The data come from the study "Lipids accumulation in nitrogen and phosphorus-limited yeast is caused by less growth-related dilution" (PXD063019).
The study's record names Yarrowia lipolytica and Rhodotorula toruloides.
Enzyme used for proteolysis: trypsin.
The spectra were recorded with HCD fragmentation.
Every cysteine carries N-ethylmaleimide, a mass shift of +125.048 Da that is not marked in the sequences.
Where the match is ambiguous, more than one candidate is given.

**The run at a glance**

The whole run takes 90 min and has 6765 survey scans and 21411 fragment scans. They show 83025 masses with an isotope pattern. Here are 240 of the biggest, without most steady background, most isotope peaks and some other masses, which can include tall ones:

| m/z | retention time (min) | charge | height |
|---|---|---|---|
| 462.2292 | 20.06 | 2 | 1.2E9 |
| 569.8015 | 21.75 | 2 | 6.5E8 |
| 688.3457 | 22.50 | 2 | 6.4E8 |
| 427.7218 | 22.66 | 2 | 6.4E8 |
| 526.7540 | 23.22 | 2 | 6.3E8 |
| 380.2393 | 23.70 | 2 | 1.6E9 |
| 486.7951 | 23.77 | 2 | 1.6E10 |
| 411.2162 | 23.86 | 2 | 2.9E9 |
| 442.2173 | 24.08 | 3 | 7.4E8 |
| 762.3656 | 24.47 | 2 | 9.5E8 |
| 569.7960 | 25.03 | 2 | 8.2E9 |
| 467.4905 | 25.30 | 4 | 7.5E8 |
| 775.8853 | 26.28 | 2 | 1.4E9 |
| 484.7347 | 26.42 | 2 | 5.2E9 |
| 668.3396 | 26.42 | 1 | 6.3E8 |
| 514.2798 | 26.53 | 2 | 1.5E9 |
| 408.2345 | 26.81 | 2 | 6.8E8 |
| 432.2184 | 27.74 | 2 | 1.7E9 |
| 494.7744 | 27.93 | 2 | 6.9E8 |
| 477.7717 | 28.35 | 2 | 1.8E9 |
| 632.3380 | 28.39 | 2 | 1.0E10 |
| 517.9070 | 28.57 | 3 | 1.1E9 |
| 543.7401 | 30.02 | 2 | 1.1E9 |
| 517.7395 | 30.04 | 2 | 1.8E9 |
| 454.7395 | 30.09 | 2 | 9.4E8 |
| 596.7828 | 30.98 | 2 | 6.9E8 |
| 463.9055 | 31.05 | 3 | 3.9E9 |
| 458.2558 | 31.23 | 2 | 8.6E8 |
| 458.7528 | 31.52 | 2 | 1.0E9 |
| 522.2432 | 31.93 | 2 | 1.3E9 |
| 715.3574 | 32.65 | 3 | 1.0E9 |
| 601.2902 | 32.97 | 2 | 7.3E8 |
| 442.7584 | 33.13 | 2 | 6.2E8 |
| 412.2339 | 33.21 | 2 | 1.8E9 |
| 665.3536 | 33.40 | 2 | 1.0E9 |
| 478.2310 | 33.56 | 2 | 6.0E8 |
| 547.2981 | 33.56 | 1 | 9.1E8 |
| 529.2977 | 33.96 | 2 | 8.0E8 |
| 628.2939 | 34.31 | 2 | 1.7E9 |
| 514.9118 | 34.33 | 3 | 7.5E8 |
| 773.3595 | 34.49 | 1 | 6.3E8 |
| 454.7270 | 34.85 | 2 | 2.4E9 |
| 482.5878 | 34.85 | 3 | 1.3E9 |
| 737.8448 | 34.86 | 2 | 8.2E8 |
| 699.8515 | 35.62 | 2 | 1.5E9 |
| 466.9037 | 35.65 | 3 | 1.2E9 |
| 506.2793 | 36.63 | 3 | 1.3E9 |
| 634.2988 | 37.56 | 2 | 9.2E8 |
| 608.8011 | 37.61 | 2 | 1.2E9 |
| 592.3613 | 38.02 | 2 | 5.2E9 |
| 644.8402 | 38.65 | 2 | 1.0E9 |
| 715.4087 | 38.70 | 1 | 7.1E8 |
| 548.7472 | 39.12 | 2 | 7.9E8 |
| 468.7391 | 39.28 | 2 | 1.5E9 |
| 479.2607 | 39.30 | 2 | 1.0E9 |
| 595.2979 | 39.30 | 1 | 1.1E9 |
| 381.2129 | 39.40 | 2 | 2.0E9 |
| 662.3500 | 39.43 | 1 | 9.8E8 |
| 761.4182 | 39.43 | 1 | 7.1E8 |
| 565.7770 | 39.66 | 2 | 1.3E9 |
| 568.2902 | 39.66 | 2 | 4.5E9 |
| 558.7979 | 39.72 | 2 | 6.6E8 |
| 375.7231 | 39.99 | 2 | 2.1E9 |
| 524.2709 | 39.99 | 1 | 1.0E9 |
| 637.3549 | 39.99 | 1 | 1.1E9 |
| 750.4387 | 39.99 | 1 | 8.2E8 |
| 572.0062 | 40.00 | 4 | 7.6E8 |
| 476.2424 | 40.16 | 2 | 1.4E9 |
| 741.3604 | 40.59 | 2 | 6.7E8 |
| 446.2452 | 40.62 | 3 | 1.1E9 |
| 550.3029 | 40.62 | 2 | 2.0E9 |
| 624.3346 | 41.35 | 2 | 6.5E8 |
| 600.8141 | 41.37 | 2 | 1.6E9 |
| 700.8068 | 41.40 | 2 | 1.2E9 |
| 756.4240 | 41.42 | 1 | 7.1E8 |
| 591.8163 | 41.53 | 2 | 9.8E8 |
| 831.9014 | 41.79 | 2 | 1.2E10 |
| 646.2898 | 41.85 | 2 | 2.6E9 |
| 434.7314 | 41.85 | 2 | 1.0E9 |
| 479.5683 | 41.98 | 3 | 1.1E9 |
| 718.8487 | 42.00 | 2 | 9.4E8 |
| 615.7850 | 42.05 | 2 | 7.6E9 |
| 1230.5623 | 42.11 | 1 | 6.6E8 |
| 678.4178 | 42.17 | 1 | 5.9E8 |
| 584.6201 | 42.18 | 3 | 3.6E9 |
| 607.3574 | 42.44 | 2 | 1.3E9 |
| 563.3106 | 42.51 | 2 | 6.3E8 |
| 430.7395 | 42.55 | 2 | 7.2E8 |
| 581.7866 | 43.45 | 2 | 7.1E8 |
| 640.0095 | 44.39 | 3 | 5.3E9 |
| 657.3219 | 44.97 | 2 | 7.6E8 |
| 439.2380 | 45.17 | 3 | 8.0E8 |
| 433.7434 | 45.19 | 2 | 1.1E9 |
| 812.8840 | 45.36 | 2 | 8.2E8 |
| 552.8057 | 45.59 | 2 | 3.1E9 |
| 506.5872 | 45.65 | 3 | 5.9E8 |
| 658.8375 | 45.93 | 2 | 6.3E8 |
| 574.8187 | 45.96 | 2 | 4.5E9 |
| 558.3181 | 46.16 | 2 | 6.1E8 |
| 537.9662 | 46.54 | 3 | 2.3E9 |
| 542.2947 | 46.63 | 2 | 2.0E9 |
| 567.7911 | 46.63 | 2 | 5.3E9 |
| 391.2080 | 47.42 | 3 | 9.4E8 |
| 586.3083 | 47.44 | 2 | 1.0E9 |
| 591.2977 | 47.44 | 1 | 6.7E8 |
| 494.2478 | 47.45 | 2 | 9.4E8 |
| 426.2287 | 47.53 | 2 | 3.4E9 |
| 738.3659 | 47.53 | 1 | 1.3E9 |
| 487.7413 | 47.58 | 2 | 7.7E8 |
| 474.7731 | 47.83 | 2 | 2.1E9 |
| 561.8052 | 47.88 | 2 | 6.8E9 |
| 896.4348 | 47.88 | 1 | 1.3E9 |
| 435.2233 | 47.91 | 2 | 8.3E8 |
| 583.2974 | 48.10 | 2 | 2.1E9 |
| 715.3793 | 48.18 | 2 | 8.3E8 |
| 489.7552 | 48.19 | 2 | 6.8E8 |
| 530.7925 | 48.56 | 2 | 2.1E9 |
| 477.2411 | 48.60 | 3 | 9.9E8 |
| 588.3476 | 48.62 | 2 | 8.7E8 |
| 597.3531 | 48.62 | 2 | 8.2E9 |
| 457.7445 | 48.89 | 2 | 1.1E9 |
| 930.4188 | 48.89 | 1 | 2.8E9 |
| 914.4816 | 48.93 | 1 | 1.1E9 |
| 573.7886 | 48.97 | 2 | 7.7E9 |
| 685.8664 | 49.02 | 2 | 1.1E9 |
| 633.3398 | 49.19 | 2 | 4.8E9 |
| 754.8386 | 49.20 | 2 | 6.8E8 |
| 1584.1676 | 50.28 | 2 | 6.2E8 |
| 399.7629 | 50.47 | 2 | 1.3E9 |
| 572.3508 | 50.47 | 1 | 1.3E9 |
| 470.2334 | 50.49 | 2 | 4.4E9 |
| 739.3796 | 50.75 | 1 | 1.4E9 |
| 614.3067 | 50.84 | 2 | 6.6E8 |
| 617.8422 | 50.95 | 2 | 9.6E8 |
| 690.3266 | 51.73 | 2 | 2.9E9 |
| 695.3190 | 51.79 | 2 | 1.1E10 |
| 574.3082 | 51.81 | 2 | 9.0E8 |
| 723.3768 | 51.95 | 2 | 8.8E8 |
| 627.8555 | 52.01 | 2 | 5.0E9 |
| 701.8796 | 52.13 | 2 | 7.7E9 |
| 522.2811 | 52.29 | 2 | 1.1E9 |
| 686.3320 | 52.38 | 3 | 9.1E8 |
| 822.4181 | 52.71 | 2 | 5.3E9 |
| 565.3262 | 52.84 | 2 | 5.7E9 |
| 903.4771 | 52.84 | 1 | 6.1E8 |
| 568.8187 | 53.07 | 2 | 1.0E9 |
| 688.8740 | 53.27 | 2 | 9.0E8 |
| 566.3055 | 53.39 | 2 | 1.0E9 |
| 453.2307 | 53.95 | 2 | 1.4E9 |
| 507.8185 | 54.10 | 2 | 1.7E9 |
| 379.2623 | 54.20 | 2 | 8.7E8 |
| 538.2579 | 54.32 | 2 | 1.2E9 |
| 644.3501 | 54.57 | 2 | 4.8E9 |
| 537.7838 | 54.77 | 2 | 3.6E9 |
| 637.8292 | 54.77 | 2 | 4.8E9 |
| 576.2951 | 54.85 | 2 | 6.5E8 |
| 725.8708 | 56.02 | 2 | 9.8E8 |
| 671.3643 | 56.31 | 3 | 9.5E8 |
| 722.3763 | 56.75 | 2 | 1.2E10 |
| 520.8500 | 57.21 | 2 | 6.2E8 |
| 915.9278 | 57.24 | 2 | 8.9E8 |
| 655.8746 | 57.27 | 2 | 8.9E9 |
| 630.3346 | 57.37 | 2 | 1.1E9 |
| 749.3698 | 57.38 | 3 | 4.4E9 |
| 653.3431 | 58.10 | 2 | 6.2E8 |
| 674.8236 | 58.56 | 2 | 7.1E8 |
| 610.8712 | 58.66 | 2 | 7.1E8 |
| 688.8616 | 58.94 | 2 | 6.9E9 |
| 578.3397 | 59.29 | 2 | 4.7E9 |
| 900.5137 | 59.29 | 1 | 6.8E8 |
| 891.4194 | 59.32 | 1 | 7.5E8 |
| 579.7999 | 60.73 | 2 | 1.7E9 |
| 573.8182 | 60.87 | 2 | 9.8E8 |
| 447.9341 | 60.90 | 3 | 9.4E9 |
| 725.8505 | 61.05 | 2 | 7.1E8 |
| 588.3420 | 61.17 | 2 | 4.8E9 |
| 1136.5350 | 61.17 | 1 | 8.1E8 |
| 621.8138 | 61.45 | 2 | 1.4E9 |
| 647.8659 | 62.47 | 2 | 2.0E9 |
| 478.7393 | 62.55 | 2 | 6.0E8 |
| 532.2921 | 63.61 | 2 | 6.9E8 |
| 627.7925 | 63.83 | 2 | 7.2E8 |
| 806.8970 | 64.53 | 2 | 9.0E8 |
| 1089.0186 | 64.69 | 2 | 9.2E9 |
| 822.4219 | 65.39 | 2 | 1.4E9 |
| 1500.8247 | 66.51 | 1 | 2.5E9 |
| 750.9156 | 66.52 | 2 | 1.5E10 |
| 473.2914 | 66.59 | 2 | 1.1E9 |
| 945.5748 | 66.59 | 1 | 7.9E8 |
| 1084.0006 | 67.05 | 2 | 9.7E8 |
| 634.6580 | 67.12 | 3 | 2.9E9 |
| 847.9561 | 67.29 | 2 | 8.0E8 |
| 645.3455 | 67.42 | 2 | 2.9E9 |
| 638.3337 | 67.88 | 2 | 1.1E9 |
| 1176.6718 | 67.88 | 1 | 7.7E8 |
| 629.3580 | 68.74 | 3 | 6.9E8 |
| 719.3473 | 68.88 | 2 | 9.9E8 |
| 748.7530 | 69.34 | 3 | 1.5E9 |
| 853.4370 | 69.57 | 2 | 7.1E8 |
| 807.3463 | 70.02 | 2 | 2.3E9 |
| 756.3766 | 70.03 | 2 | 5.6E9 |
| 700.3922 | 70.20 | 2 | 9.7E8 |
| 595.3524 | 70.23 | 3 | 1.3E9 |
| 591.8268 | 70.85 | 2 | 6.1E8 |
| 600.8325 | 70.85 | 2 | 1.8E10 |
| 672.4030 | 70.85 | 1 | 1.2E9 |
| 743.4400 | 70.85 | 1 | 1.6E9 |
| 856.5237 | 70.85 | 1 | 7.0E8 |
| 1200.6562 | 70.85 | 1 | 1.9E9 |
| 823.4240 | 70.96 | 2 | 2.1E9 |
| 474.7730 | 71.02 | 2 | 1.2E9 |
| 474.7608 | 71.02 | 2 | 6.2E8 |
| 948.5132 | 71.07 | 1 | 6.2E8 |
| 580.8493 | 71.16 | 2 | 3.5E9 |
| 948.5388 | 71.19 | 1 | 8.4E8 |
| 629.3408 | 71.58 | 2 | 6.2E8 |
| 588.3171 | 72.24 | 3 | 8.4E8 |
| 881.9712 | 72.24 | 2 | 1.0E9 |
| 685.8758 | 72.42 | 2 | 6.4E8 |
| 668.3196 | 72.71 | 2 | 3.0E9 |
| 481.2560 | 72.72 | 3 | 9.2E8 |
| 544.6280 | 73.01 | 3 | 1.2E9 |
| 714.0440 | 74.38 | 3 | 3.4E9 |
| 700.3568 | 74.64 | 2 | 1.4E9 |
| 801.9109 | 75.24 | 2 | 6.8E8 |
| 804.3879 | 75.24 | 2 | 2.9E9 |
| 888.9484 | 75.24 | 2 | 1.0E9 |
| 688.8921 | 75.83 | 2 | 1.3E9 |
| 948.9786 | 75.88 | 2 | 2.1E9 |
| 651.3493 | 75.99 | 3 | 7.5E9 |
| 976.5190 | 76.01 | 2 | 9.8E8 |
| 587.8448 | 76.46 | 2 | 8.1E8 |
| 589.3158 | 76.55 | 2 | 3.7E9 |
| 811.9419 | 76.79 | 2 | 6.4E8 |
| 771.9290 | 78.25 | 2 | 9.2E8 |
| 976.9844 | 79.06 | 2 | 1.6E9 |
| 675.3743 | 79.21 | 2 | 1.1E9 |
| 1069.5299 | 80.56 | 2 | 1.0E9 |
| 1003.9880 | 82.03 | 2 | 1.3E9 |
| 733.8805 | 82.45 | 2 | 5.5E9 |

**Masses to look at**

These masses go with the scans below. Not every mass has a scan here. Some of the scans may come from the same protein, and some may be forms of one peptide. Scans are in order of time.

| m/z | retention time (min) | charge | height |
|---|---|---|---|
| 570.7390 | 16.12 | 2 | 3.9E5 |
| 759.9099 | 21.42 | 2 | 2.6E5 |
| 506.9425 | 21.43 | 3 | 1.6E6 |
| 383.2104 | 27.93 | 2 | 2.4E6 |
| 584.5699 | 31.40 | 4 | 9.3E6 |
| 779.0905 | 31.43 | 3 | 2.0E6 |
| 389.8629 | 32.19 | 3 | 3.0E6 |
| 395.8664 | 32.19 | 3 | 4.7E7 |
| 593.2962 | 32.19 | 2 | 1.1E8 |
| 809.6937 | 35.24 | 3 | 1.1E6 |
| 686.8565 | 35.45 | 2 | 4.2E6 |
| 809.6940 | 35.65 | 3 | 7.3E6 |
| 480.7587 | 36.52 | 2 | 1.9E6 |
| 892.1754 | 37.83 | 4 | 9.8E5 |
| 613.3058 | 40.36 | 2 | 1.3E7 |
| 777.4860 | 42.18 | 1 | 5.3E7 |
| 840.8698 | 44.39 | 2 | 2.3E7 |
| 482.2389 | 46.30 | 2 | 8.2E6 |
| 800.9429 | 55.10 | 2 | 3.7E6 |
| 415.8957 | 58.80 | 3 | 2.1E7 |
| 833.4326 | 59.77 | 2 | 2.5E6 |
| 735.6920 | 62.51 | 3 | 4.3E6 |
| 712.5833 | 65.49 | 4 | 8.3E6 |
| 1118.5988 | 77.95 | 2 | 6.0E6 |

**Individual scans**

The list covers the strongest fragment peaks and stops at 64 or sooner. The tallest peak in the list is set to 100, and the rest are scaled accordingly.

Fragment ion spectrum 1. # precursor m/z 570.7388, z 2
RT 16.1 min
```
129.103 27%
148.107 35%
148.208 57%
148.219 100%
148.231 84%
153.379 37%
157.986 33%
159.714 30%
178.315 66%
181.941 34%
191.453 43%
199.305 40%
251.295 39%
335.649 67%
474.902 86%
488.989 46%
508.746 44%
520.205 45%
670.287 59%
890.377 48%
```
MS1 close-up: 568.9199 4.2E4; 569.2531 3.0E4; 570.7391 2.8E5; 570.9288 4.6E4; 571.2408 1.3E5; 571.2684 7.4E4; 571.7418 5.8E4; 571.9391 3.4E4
What each peak is: y6 = 670.287, y6++ = 335.649, y8 +GY = 890.377
Possible identities:
1. SYGYHADDGR (50%)
2. other (50%)
Protein: Competence/damage-inducible protein CinA (FGENESH: predicted gene_6.4, A0A0K3CJ52), if the peptide is right

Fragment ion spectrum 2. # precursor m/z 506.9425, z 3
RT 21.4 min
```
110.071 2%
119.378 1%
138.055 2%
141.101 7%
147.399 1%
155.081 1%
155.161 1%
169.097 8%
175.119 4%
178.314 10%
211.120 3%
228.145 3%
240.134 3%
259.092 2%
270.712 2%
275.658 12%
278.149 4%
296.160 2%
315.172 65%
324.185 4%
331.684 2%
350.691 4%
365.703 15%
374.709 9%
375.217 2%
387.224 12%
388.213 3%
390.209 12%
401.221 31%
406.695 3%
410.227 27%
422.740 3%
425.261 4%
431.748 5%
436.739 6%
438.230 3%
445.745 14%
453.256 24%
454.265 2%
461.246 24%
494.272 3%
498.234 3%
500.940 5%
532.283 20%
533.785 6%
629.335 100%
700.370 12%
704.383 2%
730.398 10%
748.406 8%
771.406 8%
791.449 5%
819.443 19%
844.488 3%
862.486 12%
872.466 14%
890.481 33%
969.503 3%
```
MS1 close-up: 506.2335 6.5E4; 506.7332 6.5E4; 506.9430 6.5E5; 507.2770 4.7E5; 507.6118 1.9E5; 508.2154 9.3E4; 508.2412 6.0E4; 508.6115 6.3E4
What each peak is: y1 +R = 175.119, y4 +GSA = 390.209, y5 +A = 461.246, y6 +A = 532.283, y7 +P = 629.335, y7++ = 315.172, y8 +A = 700.370, y8++ = 350.691, y9 +A = 771.406, y11 +PT = 969.503, y12++ +P = 533.785, b2 +AR = 228.145, b5 +PGA = 453.256, b6++ +P = 275.658, b7++ +P = 324.185, b8 +T = 748.406, b8++ = 374.709, b9 +A = 819.443, b9++ = 410.227, b10 +A = 890.481, b10++ = 445.745, b11++ +P = 494.272, b2-NH3 = 211.120, b8-H2O = 730.398, b8-H2O++ = 365.703, b9-H2O++ = 401.221, a5 = 425.261, a9 = 791.449, a10 = 862.486, precursor-H2O+++ = 500.940, internal-AP-CO = 141.101, internal-PG = 155.081, internal-AP = 169.097, internal-AAP = 240.134, internal-PPT-H2O = 278.149, internal-PPT = 296.160
Possible identities:
1. ARPGAPPTAAPAAGSAR (99%)
Protein: BY PROTMAP: gi|647401328|emb|CDR47500.1| RHTO0S14e04324g1_1 [Rhodosporidium toruloides] (FGENESH: predicted gene_2.675, A0A0K3CAS6)

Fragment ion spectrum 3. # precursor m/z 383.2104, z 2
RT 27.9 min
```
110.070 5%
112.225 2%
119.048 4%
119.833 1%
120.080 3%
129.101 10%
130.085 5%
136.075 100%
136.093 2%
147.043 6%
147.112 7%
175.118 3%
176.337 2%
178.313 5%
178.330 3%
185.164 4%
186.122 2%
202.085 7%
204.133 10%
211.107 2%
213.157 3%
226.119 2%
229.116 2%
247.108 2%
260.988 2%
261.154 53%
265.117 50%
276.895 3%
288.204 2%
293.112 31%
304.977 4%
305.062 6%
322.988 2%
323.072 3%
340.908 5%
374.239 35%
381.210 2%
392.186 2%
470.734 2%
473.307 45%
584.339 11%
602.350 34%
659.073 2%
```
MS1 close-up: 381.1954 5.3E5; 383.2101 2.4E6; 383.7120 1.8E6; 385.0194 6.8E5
What each peak is: y1 +K = 147.112, y2 +G = 204.133, y3 +G = 261.154, y4 +I = 374.239, y5 +V = 473.307, y6 +E = 602.350, b2 +YE = 293.112, y1-H2O = 129.101, y1-NH3 = 130.085, y2-H2O = 186.122, y6-H2O = 584.339, a2 = 265.117, internal-VI-CO = 185.164, internal-EV-H2O = 211.107, internal-VI = 213.157, internal-EV = 229.116, imm Y = 136.075
Possible identities:
1. YEVIGGK (98%)
Protein: Cytoplasmic protein (FGENESH: predicted gene_5.595, A0A0K3CBQ8)

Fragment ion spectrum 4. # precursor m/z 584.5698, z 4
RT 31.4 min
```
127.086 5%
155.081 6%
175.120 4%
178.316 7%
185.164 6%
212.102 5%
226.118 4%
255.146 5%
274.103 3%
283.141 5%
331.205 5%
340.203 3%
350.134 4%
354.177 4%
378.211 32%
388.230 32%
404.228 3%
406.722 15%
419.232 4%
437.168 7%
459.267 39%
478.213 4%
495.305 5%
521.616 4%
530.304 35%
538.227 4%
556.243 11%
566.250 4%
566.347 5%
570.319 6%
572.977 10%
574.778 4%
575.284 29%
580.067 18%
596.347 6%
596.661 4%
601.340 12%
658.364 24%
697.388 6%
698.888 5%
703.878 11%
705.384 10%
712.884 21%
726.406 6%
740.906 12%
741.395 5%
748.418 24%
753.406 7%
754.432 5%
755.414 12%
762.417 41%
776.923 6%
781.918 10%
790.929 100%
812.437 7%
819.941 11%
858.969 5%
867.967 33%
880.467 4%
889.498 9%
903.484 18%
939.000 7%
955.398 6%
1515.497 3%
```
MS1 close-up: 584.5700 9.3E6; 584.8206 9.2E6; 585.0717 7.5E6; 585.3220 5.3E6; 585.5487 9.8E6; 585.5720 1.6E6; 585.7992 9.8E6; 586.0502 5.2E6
What each peak is: y1 +R = 175.120, y3 +GV = 331.205, y4 +G = 388.230, y5 +A = 459.267, y6 +A = 530.304, y7 +A = 601.340, y8 +G = 658.364, y9 +P = 755.414, y9++ = 378.211, y10 +G = 812.437, y10++ = 406.722, y16++ = 705.384, y17++ +A = 740.906, y19++ +GT = 819.941, b5 = 495.305, b6 +T = 596.347, b12++ = 570.319, b15++ +PST = 712.884, b16++ +V = 762.417, b17++ +G = 790.929, b19++ +PG = 867.967, b20++ +A = 903.484, b21++ +A = 939.000, b9-H2O++ = 419.232, b15-H2O++ = 703.878, b16-H2O++ = 753.406, b17-H2O++ = 781.918, b19-H2O++ = 858.969, precursor-H2O++++ = 580.067, internal-GP-CO = 127.086, internal-GP = 155.081, internal-GPG = 212.102, internal-PGA = 226.118, internal-GPGA = 283.141
Possible identities:
1. RPLGATTGTAGRPSTVGPGAAAGGVR (99%)
Protein: BY PROTMAP: gi|647401328|emb|CDR47500.1| RHTO0S14e04324g1_1 [Rhodosporidium toruloides] (FGENESH: predicted gene_2.675, A0A0K3CAS6)

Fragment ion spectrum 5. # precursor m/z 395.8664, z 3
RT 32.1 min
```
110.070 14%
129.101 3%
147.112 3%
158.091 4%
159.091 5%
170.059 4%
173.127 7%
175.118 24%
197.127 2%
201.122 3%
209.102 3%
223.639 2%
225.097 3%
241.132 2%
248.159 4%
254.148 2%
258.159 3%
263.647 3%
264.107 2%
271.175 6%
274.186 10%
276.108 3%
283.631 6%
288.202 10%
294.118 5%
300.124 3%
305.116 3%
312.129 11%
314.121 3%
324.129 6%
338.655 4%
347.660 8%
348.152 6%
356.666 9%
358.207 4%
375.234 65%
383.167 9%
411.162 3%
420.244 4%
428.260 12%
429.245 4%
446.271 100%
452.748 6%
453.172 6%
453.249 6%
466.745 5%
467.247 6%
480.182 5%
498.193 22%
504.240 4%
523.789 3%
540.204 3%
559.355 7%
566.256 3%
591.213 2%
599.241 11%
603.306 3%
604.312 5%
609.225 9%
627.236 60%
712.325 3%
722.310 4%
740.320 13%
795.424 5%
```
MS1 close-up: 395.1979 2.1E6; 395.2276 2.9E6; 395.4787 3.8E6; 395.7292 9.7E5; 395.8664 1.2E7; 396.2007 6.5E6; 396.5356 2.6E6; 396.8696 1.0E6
What each peak is: y1 +R = 175.118, y2 +L = 288.202, y3 +S = 375.234, y4 +A = 446.271, y4++ = 223.639, y5 +L = 559.355, b3 +SSH = 312.129, b4 +A = 383.167, b5 +D = 498.193, b6 +E = 627.236, b6++ = 314.121, b7 +L = 740.320, y1-NH3 = 158.091, y2-NH3 = 271.175, y3-NH3 = 358.207, y4-H2O = 428.260, y4-NH3 = 429.245, b3-H2O = 294.118, b5-H2O = 480.182, b6-H2O = 609.225, b6-H2O++ = 305.116, b7-H2O = 722.310, a6 = 599.241, a7 = 712.325, internal-SL-CO = 173.127, internal-SL = 201.122, internal-HA = 209.102, internal-SH = 225.097, internal-HAD = 324.129, internal-SHAD = 411.162, internal-HADE = 453.172, imm H = 110.070
Possible identities:
1. SSHADELASLR (99%)
Protein: BY PROTMAP: gi|647401328|emb|CDR47500.1| RHTO0S14e04324g1_1 [Rhodosporidium toruloides] (FGENESH: predicted gene_2.675, A0A0K3CAS6)

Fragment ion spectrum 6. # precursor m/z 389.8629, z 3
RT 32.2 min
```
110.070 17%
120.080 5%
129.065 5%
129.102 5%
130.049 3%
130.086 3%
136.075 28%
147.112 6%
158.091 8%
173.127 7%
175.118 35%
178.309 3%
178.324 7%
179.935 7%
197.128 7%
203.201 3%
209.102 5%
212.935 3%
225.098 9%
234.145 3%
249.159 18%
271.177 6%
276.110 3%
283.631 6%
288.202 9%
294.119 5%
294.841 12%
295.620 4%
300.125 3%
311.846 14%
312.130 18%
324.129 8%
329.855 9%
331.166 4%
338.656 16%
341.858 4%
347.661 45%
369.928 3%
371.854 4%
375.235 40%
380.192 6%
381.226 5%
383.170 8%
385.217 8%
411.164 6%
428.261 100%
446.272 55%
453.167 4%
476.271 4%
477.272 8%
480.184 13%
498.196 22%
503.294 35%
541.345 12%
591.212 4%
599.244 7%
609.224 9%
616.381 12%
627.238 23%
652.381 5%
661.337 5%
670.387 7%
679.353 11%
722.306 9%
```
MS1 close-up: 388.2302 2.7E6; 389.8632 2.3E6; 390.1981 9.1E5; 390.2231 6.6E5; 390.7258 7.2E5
What each peak is: none
Possible identities: unassigned

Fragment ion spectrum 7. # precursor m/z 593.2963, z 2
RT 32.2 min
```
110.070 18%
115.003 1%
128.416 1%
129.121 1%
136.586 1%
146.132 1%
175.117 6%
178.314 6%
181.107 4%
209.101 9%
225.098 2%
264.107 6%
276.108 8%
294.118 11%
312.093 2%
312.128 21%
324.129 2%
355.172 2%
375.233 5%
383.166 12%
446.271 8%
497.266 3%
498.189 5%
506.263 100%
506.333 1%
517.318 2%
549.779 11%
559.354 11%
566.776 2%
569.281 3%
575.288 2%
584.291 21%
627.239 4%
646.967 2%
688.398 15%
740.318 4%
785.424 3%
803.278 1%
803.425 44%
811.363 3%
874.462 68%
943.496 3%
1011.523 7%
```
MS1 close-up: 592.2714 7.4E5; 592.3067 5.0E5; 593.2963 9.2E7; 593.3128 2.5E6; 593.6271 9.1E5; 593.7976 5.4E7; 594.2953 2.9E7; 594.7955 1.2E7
The same neutral mass as scan 5, at another charge and at about the same time. Shared peaks include that scan's b4, b5, b6, b7, y1, y3, y4 and y5.
What each peak is: y1 +R = 175.117, y3 +SL = 375.233, y4 +A = 446.271, y5 +L = 559.354, y6 +E = 688.398, y7 +D = 803.425, y8 +A = 874.462, y9 +H = 1011.523, y9++ = 506.263, y10++ +S = 549.779, b3 +SSH = 312.128, b4 +A = 383.166, b5 +D = 498.189, b6 +E = 627.239, b7 +L = 740.318, b8 +A = 811.363, y7-H2O = 785.424, b3-H2O = 294.118, a4 = 355.172, precursor-H2O++ = 584.291, internal-HA-CO = 181.107, internal-HA = 209.101, internal-SH = 225.098, internal-HAD = 324.129, imm H = 110.070
Possible identities:
1. SSHADELASLR (99%)
Protein: BY PROTMAP: gi|647401328|emb|CDR47500.1| RHTO0S14e04324g1_1 [Rhodosporidium toruloides] (FGENESH: predicted gene_2.675, A0A0K3CAS6)

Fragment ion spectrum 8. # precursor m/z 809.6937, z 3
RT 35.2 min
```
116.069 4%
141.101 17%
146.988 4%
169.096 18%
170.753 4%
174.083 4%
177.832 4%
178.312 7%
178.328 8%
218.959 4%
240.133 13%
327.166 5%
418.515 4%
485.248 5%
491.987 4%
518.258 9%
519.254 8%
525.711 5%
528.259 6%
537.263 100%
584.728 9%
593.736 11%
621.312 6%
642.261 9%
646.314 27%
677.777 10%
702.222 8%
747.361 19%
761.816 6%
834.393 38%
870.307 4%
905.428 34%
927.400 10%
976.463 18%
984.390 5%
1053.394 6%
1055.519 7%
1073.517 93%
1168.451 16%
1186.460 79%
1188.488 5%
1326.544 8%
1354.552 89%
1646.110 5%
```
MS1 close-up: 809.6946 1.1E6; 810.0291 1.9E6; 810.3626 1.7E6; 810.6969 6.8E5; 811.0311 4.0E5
What each peak is: y6 = 518.258, y8 +GA = 646.314, y9 +T = 747.361, y10 +S = 834.393, y11 +A = 905.428, y12 +A = 976.463, y13 +P = 1073.517, y13++ = 537.263, y15++ +PA = 621.312, b4 = 485.248, b9 = 984.390, b11 +SD = 1186.460, b11++ = 593.736, b12++ +P = 642.261, b13 +A = 1354.552, b13++ = 677.777, b15++ +PA = 761.816, y13-H2O = 1055.519, y13-H2O++ = 528.259, b11-H2O = 1168.451, b11-H2O++ = 584.728, internal-PA-CO = 141.101, internal-PA = 169.096, internal-APA = 240.133, internal-PAAS = 327.166
Possible identities:
1. LFSHPDDDGSDPAPAASTGAGGGAEK (90%)
Protein: Ubiquitin carboxyl-terminal hydrolase (FGENESH: predicted gene_7.236, A0A0K3CHM8)

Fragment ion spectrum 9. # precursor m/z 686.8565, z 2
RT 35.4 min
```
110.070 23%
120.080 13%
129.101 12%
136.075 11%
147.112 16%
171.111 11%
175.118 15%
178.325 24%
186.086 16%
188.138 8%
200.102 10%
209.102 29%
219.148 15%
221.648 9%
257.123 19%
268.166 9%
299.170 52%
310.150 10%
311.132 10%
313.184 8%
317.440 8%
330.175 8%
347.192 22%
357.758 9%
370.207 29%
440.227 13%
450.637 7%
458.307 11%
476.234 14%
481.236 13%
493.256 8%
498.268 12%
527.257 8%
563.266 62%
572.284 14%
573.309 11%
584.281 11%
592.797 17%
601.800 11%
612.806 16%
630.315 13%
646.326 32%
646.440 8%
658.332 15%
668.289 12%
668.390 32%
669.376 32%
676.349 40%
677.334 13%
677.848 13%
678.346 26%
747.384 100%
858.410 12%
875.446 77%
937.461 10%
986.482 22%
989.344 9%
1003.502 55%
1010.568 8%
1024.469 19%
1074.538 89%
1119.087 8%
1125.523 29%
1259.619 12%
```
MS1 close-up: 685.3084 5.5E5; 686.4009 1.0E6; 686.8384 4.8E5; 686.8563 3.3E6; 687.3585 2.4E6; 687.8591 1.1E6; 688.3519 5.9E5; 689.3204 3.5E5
What each peak is: y1 +K = 147.112, y3 +AE = 347.192, y4 +E = 476.234, y5 +S = 563.266, y6 +L = 676.349, y7 +A = 747.384, y8 +Q = 875.446, y9 +Q = 1003.502, y10 +A = 1074.538, y11++ +Q = 601.800, y12 +G = 1259.619, y12++ = 630.315, b2 +LG = 171.111, b3 +Q = 299.170, b4 +A = 370.207, b5 +Q = 498.268, y1-H2O = 129.101, y6-H2O = 658.332, y8-NH3 = 858.410, y9-NH3 = 986.482, y9-H2O++ = 493.256, y11-H2O++ = 592.797, b5-NH3 = 481.236, precursor-H2O++ = 677.848, precursor-NH3++ = 678.346, internal-GQ = 186.086, internal-QA = 200.102, internal-QQ = 257.123, internal-QAL = 313.184
Possible identities:
1. LGQAQQALSEAEK (99%)
Protein: BY PROTMAP: gi|647401328|emb|CDR47500.1| RHTO0S14e04324g1_1 [Rhodosporidium toruloides] (FGENESH: predicted gene_2.675, A0A0K3CAS6)

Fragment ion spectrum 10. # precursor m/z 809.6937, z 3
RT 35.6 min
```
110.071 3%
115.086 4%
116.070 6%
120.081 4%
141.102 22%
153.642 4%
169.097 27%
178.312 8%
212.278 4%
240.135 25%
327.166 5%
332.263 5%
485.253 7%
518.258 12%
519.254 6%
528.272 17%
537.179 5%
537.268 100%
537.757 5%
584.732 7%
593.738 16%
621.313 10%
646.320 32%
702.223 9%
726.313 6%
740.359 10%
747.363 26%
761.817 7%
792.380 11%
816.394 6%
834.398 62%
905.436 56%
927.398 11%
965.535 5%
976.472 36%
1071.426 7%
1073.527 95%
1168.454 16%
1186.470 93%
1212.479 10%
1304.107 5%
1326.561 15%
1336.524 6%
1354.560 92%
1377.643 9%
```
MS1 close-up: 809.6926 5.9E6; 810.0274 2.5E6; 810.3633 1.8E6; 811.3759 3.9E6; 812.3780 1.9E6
Same precursor as scan 8 and at about the same time. The peaks in common include scan 8's y8, y9, y10, y11, y12, y13, y13++ and y15++.
What each peak is: y6 = 518.258, y8 +GA = 646.320, y9 +T = 747.363, y10 +S = 834.398, y11 +A = 905.436, y12 +A = 976.472, y13 +P = 1073.527, y13++ = 537.268, y15++ +PA = 621.313, b4 = 485.253, b8 = 927.398, b11 +GSD = 1186.470, b11++ = 593.738, b13 +PA = 1354.560, b14++ +P = 726.313, y10-H2O = 816.394, b11-H2O = 1168.454, b11-H2O++ = 584.732, a13 = 1326.561, internal-PA-CO = 141.102, internal-PA = 169.097, internal-APA = 240.135, internal-PAAS = 327.166, imm H = 110.071, imm F = 120.081
Possible identities:
1. LFSHPDDDGSDPAPAASTGAGGGAEK (90%)
Protein: Ubiquitin carboxyl-terminal hydrolase (FGENESH: predicted gene_7.236, A0A0K3CHM8)

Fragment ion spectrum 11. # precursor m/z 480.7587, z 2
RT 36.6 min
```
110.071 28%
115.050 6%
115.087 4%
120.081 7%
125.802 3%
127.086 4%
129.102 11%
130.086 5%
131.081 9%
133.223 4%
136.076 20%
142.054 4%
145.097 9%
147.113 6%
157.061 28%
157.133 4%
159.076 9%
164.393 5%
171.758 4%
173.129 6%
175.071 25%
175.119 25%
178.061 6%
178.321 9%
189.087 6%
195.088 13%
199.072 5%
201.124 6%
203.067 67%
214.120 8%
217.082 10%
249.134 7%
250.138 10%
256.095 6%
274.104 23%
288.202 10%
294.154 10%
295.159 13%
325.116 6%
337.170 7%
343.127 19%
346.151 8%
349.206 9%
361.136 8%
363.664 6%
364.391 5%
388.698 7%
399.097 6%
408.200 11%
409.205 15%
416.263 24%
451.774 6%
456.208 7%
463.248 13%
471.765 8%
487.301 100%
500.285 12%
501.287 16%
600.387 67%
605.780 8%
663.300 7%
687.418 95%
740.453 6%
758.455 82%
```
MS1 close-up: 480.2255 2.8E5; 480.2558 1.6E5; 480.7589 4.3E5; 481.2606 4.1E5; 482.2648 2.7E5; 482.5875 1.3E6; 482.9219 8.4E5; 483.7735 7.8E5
What each peak is: y1 +R = 175.119, y2 +I = 288.202, y3 +Q = 416.263, y4 +A = 487.301, y5 +L = 600.387, y6 +S = 687.418, y7 +A = 758.455, b2 +SD = 203.067, b3 +A = 274.104, b4 +S = 361.136, b3-H2O = 256.095, b4-H2O = 343.127, b5-H2O = 456.208, a2 = 175.071, internal-AS-CO = 131.081, internal-AS = 159.076, internal-SL-CO = 173.129, internal-SL = 201.124
Possible identities:
1. SDASLAQIR (80%)
2. SDASLAQLR (20%)
These differ only by I and L, which have the same mass.
Protein: BY PROTMAP: gi|647401328|emb|CDR47500.1| RHTO0S14e04324g1_1 [Rhodosporidium toruloides] (FGENESH: predicted gene_2.675, A0A0K3CAS6)

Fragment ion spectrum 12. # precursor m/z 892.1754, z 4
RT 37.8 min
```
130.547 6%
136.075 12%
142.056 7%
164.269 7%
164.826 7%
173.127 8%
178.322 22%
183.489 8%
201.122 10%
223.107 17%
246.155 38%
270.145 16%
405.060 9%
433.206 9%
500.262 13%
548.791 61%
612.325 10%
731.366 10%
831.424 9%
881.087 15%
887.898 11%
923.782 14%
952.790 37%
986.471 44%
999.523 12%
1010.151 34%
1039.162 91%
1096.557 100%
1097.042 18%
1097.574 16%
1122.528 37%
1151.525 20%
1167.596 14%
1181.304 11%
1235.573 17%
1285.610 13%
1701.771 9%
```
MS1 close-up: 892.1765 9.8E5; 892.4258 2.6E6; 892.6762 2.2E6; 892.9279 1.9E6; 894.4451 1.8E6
What each peak is: y2 +AR = 246.155, y8 = 831.424, y10 +PA = 999.523, y10++ = 500.262, y11 +P = 1096.557, y11++ = 548.791, y12 +A = 1167.596, y20+++ = 731.366, y23++ +YSQ = 1285.610, y24+++ +A = 881.087, y25+++ +Q = 923.782, y26+++ +S = 952.790, y27+++ +T = 986.471, y28+++ +A = 1010.151, y29+++ +S = 1039.162, y31+++ +SY = 1122.528, y32+++ +S = 1151.525, b2 +LS = 201.122, b22++ = 1235.573, b3-H2O = 270.145, b4-H2O = 433.206, a2 = 173.127, imm Y = 136.075
Possible identities:
1. LSSYSATSQAYSQPQHHQPYHAPPAAAQSLDAR (90%)
Protein: Vacuolar protein sorting-associated protein 27 (FGENESH: predicted gene_6.159, A0A0K3CJN6)

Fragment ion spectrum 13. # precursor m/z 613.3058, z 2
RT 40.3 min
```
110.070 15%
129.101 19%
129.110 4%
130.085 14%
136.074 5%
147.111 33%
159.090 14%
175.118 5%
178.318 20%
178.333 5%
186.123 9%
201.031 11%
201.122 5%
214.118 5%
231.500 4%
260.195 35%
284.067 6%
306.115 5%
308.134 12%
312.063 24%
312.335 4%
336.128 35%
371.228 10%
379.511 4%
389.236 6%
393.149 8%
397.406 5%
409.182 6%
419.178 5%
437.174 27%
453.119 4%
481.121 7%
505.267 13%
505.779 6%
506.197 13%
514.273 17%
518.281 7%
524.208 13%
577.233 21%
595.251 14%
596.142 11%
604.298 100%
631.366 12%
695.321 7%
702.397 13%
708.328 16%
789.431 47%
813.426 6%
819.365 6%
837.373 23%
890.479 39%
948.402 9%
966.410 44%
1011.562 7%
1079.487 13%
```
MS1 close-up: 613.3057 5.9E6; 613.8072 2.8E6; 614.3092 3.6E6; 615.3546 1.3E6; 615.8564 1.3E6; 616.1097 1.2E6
What each peak is: y1 +K = 147.111, y2 +L = 260.195, y3 +E = 389.236, y4 +E = 518.281, y5 +L = 631.366, y6 +A = 702.397, y7 +S = 789.431, y8 +T = 890.479, y9++ +H = 514.273, b3 +[Gln->pyro-Glu]-QSH = 336.128, b4 +T = 437.174, b5 +S = 524.208, b6 +A = 595.251, b7 +L = 708.328, b8 +E = 837.373, b9 +E = 966.410, b10 +L = 1079.487, y1-H2O = 129.101, y1-NH3 = 130.085, y3-H2O = 371.228, y9-H2O++ = 505.267, b5-H2O = 506.197, b6-H2O = 577.233, b8-H2O = 819.365, b9-H2O = 948.402, a3 = 308.134, a4 = 409.182, precursor-H2O++ = 604.298, imm H = 110.070
Possible identities:
1. [Gln->pyro-Glu]-QSHTSALEELK (99%)
Protein: BY PROTMAP: gi|647401328|emb|CDR47500.1| RHTO0S14e04324g1_1 [Rhodosporidium toruloides] (FGENESH: predicted gene_2.675, A0A0K3CAS6)

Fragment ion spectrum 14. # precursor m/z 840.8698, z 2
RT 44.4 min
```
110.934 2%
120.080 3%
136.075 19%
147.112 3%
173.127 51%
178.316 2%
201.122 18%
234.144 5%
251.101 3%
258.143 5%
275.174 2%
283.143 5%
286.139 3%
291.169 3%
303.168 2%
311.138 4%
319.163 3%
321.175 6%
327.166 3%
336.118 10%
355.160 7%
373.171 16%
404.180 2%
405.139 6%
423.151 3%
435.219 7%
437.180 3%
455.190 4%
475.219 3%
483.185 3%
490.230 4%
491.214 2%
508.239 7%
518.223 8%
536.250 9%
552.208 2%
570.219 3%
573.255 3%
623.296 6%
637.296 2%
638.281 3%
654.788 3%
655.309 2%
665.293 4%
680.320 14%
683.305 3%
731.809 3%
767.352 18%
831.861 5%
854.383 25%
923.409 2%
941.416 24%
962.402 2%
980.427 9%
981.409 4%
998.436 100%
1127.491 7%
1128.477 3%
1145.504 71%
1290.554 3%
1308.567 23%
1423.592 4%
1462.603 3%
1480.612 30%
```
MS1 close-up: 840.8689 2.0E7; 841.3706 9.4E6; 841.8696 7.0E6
What each peak is: y1 +K = 147.112, y2 +S = 234.144, y3 +S = 321.175, y4 +N = 435.219, y6 +ST = 623.296, y7 +G = 680.320, y8 +S = 767.352, y9 +S = 854.383, y10 +S = 941.416, y11 +G = 998.436, y12 +F = 1145.504, y12++ = 573.255, y13 +Y = 1308.567, y13++ = 654.788, y14 +D = 1423.592, y15 +G = 1480.612, b2 +SI = 201.122, b3 +G = 258.143, b4 +D = 373.171, b6 +YF = 683.305, y3-H2O = 303.168, y10-H2O = 923.409, y11-H2O = 980.427, y11-NH3 = 981.409, y11-NH3++ = 491.214, y12-H2O = 1127.491, y12-NH3 = 1128.477, y13-H2O = 1290.554, y15-H2O = 1462.603, y15-H2O++ = 731.809, b4-H2O = 355.160, b5-H2O = 518.223, b6-H2O = 665.293, a2 = 173.127, a6 = 655.309, precursor-H2O++ = 831.861, internal-YF-CO = 283.143, internal-IGD = 286.139, internal-YF = 311.138, internal-GDY = 336.118, internal-YFGS = 455.190, internal-GDYF = 483.185, imm F = 120.080, imm Y = 136.075
Possible identities:
1. SIGDYFGSSSGSTNSSK (99%)
Protein: BY PROTMAP: gi|647396450|emb|CDR38666.1| RHTO0S03e11914g1_1 [Rhodosporidium toruloides] (FGENESH: predicted gene_17.53, A0A0K3CP02)

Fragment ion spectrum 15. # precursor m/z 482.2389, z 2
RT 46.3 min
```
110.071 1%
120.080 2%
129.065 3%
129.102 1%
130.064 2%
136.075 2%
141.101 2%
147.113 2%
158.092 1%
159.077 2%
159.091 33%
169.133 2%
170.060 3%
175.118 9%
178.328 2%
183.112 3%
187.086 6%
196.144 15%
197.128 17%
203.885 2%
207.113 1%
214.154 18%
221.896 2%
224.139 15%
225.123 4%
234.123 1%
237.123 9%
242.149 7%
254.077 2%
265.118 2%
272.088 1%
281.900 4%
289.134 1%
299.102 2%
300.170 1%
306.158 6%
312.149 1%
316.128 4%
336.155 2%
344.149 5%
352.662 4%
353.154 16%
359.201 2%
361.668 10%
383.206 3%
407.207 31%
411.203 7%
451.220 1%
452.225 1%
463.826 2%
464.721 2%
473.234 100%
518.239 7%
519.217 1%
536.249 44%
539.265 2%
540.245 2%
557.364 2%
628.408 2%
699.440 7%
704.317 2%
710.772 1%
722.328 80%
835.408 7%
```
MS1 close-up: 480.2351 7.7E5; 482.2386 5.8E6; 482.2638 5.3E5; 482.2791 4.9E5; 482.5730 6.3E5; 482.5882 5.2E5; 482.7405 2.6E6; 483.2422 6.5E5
What each peak is: y1 +R = 175.118, y2 +M = 306.158, y3 +T = 407.207, y4 +E = 536.249, y5 +W = 722.328, y5++ = 361.668, y6 +L = 835.408, b2 +QL = 242.149, y1-NH3 = 158.092, y2-NH3 = 289.134, y4-H2O = 518.239, y4-NH3 = 519.217, y5-H2O = 704.317, y5-H2O++ = 352.662, y5-NH3++ = 353.154, b2-H2O = 224.139, b2-NH3 = 225.123, b3-NH3 = 411.203, b4-H2O = 539.265, b4-NH3 = 540.245, a2 = 214.154, precursor-H2O++ = 473.234, internal-LW = 300.170, internal-WE = 316.128, imm W = 159.091
Possible identities:
1. QLWETMR (99%)
Protein: Clp1-like protein (AAT19DRAFT_16698, A0A2T0A426)

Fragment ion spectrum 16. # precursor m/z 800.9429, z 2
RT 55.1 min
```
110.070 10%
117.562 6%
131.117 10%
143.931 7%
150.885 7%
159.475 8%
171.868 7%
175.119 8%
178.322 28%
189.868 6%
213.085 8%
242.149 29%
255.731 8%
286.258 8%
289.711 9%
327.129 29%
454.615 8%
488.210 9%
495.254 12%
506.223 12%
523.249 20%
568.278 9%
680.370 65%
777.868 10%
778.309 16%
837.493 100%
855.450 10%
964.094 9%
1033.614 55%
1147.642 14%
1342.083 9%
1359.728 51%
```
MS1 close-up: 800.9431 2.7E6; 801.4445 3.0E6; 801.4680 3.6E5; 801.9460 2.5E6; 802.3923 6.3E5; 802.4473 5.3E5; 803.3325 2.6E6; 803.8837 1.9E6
What each peak is: y1 +R = 175.119, y7 = 837.493, y9 +PV = 1033.614, y10 +N = 1147.642, y12 +PD = 1359.728, y12++ = 680.370, b2 +LQ = 242.149, b5 +PDN = 568.278, internal-PD = 213.085, internal-PDN = 327.129, internal-PDNPV = 523.249
Possible identities:
1. LQPDNPVPLVQQPR (90%)
Protein: Putative ribonuclease III (FGENESH: predicted gene_8.154, A0A0K3CHL5)

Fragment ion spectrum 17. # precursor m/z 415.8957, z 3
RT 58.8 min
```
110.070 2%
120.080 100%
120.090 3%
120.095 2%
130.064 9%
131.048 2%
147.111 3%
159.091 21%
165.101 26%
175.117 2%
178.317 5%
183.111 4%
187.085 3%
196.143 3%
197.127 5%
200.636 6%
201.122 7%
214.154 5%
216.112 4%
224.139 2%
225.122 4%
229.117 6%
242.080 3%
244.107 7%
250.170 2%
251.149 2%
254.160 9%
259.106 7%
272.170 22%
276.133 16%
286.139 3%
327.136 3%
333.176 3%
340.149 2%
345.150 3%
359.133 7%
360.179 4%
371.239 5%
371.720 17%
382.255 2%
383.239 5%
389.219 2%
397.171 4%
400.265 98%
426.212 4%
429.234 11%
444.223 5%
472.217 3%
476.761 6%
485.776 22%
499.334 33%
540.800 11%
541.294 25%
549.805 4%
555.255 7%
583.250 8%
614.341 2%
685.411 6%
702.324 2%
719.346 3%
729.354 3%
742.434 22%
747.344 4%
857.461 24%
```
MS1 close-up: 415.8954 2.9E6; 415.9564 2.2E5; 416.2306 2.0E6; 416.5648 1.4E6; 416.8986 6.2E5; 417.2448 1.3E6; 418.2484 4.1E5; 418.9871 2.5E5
What each peak is: y1 +K = 147.111, y3 +PR = 400.265, y3++ = 200.636, y4 +V = 499.334, y4++ = 250.170, y5 +W = 685.411, y6 +G = 742.434, y6++ = 371.720, y7 +D = 857.461, y7++ = 429.234, y8++ +L = 485.776, y9++ +Q = 549.805, b2 +FQ = 276.133, b3 +L = 389.219, b6 +DGW = 747.344, y3-H2O = 382.255, y3-NH3 = 383.239, y9-H2O++ = 540.800, y9-NH3++ = 541.294, b2-NH3 = 259.106, a6 = 719.346, internal-VP = 197.127, internal-LD-CO = 201.122, internal-GW-CO = 216.112, internal-LD = 229.117, internal-GW = 244.107, internal-PR = 254.160, internal-LDG = 286.139, internal-DGW = 359.133, internal-LDGW = 472.217, imm F = 120.080, imm W = 159.091
Possible identities:
1. FQLDGWVPRK (99%)
Protein: Ubiquitin carboxyl-terminal hydrolase (FGENESH: predicted gene_7.236, A0A0K3CHM8)

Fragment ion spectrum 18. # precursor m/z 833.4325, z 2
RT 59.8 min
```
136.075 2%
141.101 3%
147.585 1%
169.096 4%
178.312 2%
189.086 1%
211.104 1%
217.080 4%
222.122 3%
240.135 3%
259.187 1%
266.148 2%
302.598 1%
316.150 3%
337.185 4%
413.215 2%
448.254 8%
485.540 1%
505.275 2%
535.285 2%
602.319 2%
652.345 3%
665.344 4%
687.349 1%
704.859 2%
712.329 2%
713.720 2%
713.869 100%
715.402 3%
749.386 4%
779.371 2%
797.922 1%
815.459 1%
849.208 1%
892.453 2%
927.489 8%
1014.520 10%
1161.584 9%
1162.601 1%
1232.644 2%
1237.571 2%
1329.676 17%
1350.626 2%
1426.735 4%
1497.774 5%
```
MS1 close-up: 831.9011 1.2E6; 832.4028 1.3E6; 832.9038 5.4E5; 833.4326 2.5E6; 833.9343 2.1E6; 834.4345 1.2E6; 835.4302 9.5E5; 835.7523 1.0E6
What each peak is: y6 = 602.319, y7 +L = 715.402, y9 +PD = 927.489, y10 +S = 1014.520, y11 +F = 1161.584, y12 +A = 1232.644, y13 +P = 1329.676, y13++ = 665.344, y14 +P = 1426.735, y14++ = 713.869, y15 +A = 1497.774, y15++ = 749.386, y16++ +P = 797.922, b2 +AP = 169.096, b3 +A = 240.135, b4 +P = 337.185, b6 +PA = 505.275, b7 +F = 652.345, y4-NH3 = 413.215, y14-H2O++ = 704.859, b3-H2O = 222.122, a2 = 141.101, internal-TS = 189.086, internal-PAP = 266.148
Possible identities:
1. APAPPAFSPDLATSAPR (99%)
Protein: BY PROTMAP: gi|472582757|gb|EMS20428.1| copper-fist transcription factor [Rhodosporidium toruloides NP11] gi|647402012|emb|CDR48319.1| RHTO0S17e01112g1_1 [Rhodosporidium toruloides] (FGENESH: predicted gene_13.103, A0A0K3CNZ5)

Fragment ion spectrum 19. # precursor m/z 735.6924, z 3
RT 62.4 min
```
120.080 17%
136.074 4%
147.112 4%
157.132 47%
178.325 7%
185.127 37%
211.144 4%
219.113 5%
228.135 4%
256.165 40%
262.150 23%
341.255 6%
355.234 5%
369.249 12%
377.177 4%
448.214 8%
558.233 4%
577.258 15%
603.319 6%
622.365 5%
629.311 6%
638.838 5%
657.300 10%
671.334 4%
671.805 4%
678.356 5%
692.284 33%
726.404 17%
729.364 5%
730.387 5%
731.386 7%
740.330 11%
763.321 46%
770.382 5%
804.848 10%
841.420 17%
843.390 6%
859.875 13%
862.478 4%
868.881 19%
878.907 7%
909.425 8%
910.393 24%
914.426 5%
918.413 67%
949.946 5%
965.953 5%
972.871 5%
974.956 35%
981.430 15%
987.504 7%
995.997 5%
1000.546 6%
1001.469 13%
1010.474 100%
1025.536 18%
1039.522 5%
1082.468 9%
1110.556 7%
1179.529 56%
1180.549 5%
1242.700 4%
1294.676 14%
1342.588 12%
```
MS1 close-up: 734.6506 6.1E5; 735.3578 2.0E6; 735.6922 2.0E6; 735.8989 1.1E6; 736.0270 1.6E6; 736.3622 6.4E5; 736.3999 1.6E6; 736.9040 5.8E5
What each peak is: y2 +SR = 262.150, y3 +D = 377.177, y4 +A = 448.214, y5 +E = 577.258, y6 +D = 692.284, y7 +A = 763.321, y8 +F = 910.393, y9 +A = 981.430, y10 +T = 1082.468, y11 +P = 1179.529, y12 +Y = 1342.588, y12++ = 671.805, y13++ +H = 740.330, y14++ +E = 804.848, y15++ +Q = 868.881, y16++ +V = 918.413, y17++ +L = 974.956, y18++ +A = 1010.474, b2 +AL = 185.127, b3 +A = 256.165, b4 +L = 369.249, b8 = 862.478, b9 +Y = 1025.536, b12 +PTA = 1294.676, y15-H2O++ = 859.875, y17-H2O++ = 965.953, y18-H2O++ = 1001.469, b11-H2O++ = 603.319, b12-H2O++ = 638.838, a2 = 157.132, a4 = 341.255, internal-AF = 219.113, internal-VQ = 228.135, internal-QEHY = 558.233, imm F = 120.080, imm Y = 136.074
Possible identities:
1. ALALVQEHYPTAFADEADSR with an M+1 precursor (99%)
Protein: Competence/damage-inducible protein CinA (FGENESH: predicted gene_6.4, A0A0K3CJ52)

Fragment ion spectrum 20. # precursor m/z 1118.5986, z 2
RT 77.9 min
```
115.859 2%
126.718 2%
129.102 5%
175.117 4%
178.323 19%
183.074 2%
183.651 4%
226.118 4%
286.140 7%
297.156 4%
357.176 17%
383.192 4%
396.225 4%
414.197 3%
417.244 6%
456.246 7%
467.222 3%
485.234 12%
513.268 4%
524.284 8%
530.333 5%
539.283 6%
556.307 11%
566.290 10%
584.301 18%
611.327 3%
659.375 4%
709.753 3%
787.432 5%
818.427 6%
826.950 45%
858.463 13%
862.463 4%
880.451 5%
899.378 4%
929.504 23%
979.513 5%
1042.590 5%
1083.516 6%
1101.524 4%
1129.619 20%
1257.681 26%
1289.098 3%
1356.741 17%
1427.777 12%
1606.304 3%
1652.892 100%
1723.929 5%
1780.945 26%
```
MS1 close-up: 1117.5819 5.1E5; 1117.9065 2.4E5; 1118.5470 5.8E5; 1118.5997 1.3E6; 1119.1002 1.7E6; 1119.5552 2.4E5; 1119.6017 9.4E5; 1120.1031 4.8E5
What each peak is: y1 +R = 175.117, y3 +LE = 417.244, y4 +I = 530.333, y5 +E = 659.375, y6 +Q = 787.432, y7 +A = 858.463, y8 +A = 929.504, y9 +I = 1042.590, y10 +S = 1129.619, y11 +Q = 1257.681, y12 +V = 1356.741, y13 +A = 1427.777, y15 +PQ = 1652.892, y15++ = 826.950, y16 +A = 1723.929, y16++ = 862.463, y17 +G = 1780.945, b3 +GVE = 286.140, b4 +A = 357.176, b5 +V = 456.246, b6 +G = 513.268, b7 +A = 584.301, b10 +PQA = 880.451, b11 +V = 979.513, y15-NH3++ = 818.427, b7-H2O = 566.290, a2 = 129.102, a7 = 556.307, internal-PQ = 226.118, internal-APQ = 297.156, internal-PQAV = 396.225, internal-PQAVQ = 524.284
Possible identities:
1. GVEAVGAPQAVQSIAAQEILER (99%)
Protein: RHTO0S01e16578g1_1 (RHTO0S_01e16578g, A0A061AF50)

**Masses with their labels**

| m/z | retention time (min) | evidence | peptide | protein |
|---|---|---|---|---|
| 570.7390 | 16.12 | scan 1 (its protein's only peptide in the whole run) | SYGYHADDGR (uncertain) | Competence/damage-inducible protein CinA (A0A0K3CJ52), if the peptide is right (rests on one peptide) |
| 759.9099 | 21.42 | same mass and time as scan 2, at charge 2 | ARPGAPPTAAPAAGSAR | BY PROTMAP: gi|647401328|emb|CDR47500.1| RHTO0S14e04324g1_1 [Rhodosporidium toruloides] (A0A0K3CAS6) |
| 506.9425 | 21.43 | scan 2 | ARPGAPPTAAPAAGSAR | BY PROTMAP: gi|647401328|emb|CDR47500.1| RHTO0S14e04324g1_1 [Rhodosporidium toruloides] (A0A0K3CAS6) |
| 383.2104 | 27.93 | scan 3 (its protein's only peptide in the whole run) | YEVIGGK | Cytoplasmic protein (A0A0K3CBQ8) (rests on one peptide) |
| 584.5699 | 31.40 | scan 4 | RPLGATTGTAGRPSTVGPGAAAGGVR | BY PROTMAP: gi|647401328|emb|CDR47500.1| RHTO0S14e04324g1_1 [Rhodosporidium toruloides] (A0A0K3CAS6) |
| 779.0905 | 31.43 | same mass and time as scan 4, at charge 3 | RPLGATTGTAGRPSTVGPGAAAGGVR | BY PROTMAP: gi|647401328|emb|CDR47500.1| RHTO0S14e04324g1_1 [Rhodosporidium toruloides] (A0A0K3CAS6) |
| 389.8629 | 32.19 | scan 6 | no label | - |
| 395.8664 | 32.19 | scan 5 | SSHADELASLR | BY PROTMAP: gi|647401328|emb|CDR47500.1| RHTO0S14e04324g1_1 [Rhodosporidium toruloides] (A0A0K3CAS6) |
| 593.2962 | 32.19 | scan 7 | SSHADELASLR | BY PROTMAP: gi|647401328|emb|CDR47500.1| RHTO0S14e04324g1_1 [Rhodosporidium toruloides] (A0A0K3CAS6) |
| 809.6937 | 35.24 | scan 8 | LFSHPDDDGSDPAPAASTGAGGGAEK | Ubiquitin carboxyl-terminal hydrolase (A0A0K3CHM8) |
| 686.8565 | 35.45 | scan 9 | LGQAQQALSEAEK | BY PROTMAP: gi|647401328|emb|CDR47500.1| RHTO0S14e04324g1_1 [Rhodosporidium toruloides] (A0A0K3CAS6) |
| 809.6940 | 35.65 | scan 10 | LFSHPDDDGSDPAPAASTGAGGGAEK | Ubiquitin carboxyl-terminal hydrolase (A0A0K3CHM8) |
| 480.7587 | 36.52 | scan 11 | SDASLAQIR (I or L uncertain) | BY PROTMAP: gi|647401328|emb|CDR47500.1| RHTO0S14e04324g1_1 [Rhodosporidium toruloides] (A0A0K3CAS6) |
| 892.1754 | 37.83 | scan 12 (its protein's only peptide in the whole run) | LSSYSATSQAYSQPQHHQPYHAPPAAAQSLDAR | Vacuolar protein sorting-associated protein 27 (A0A0K3CJN6) (rests on one peptide) |
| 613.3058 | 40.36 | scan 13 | [Gln->pyro-Glu]-QSHTSALEELK | BY PROTMAP: gi|647401328|emb|CDR47500.1| RHTO0S14e04324g1_1 [Rhodosporidium toruloides] (A0A0K3CAS6) |
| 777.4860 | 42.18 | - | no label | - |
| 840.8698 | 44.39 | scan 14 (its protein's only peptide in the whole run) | SIGDYFGSSSGSTNSSK | BY PROTMAP: gi|647396450|emb|CDR38666.1| RHTO0S03e11914g1_1 [Rhodosporidium toruloides] (A0A0K3CP02) (rests on one peptide) |
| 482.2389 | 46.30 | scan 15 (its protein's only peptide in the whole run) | QLWETMR | Clp1-like protein (A0A2T0A426) (rests on one peptide) |
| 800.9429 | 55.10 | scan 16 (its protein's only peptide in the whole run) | LQPDNPVPLVQQPR | Putative ribonuclease III (A0A0K3CHL5) (rests on one peptide) |
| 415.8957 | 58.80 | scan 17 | FQLDGWVPRK | Ubiquitin carboxyl-terminal hydrolase (A0A0K3CHM8) |
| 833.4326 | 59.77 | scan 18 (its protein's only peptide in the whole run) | APAPPAFSPDLATSAPR | BY PROTMAP: gi|472582757|gb|EMS20428.1| copper-fist transcription factor [Rhodosporidium toruloides NP11] gi|647402012|emb|CDR48319.1| RHTO0S17e01112g1_1 [Rhodosporidium toruloides] (A0A0K3CNZ5) (rests on one peptide) |
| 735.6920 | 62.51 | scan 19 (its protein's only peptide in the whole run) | ALALVQEHYPTAFADEADSR with an M+1 precursor | Competence/damage-inducible protein CinA (A0A0K3CJ52) (rests on one peptide) |
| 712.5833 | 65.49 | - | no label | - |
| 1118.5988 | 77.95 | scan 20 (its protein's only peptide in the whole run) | GVEAVGAPQAVQSIAAQEILER | RHTO0S01e16578g1_1 (A0A061AF50) (rests on one peptide) |

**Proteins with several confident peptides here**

- Scans 2, 4, 5, 7, 9, 11 and 13: 6 peptides of BY PROTMAP: gi|647401328|emb|CDR47500.1| RHTO0S14e04324g1_1 [Rhodosporidium toruloides] (FGENESH: predicted gene_2.675, A0A0K3CAS6). These scans cover residues 136-178, 462-472, 740-759 and 812-824 of its 995 residues.
- Scans 8, 10 and 17: 2 peptides of Ubiquitin carboxyl-terminal hydrolase (FGENESH: predicted gene_7.236, A0A0K3CHM8). These scans cover residues 580-589 and 731-756 of its 840 residues.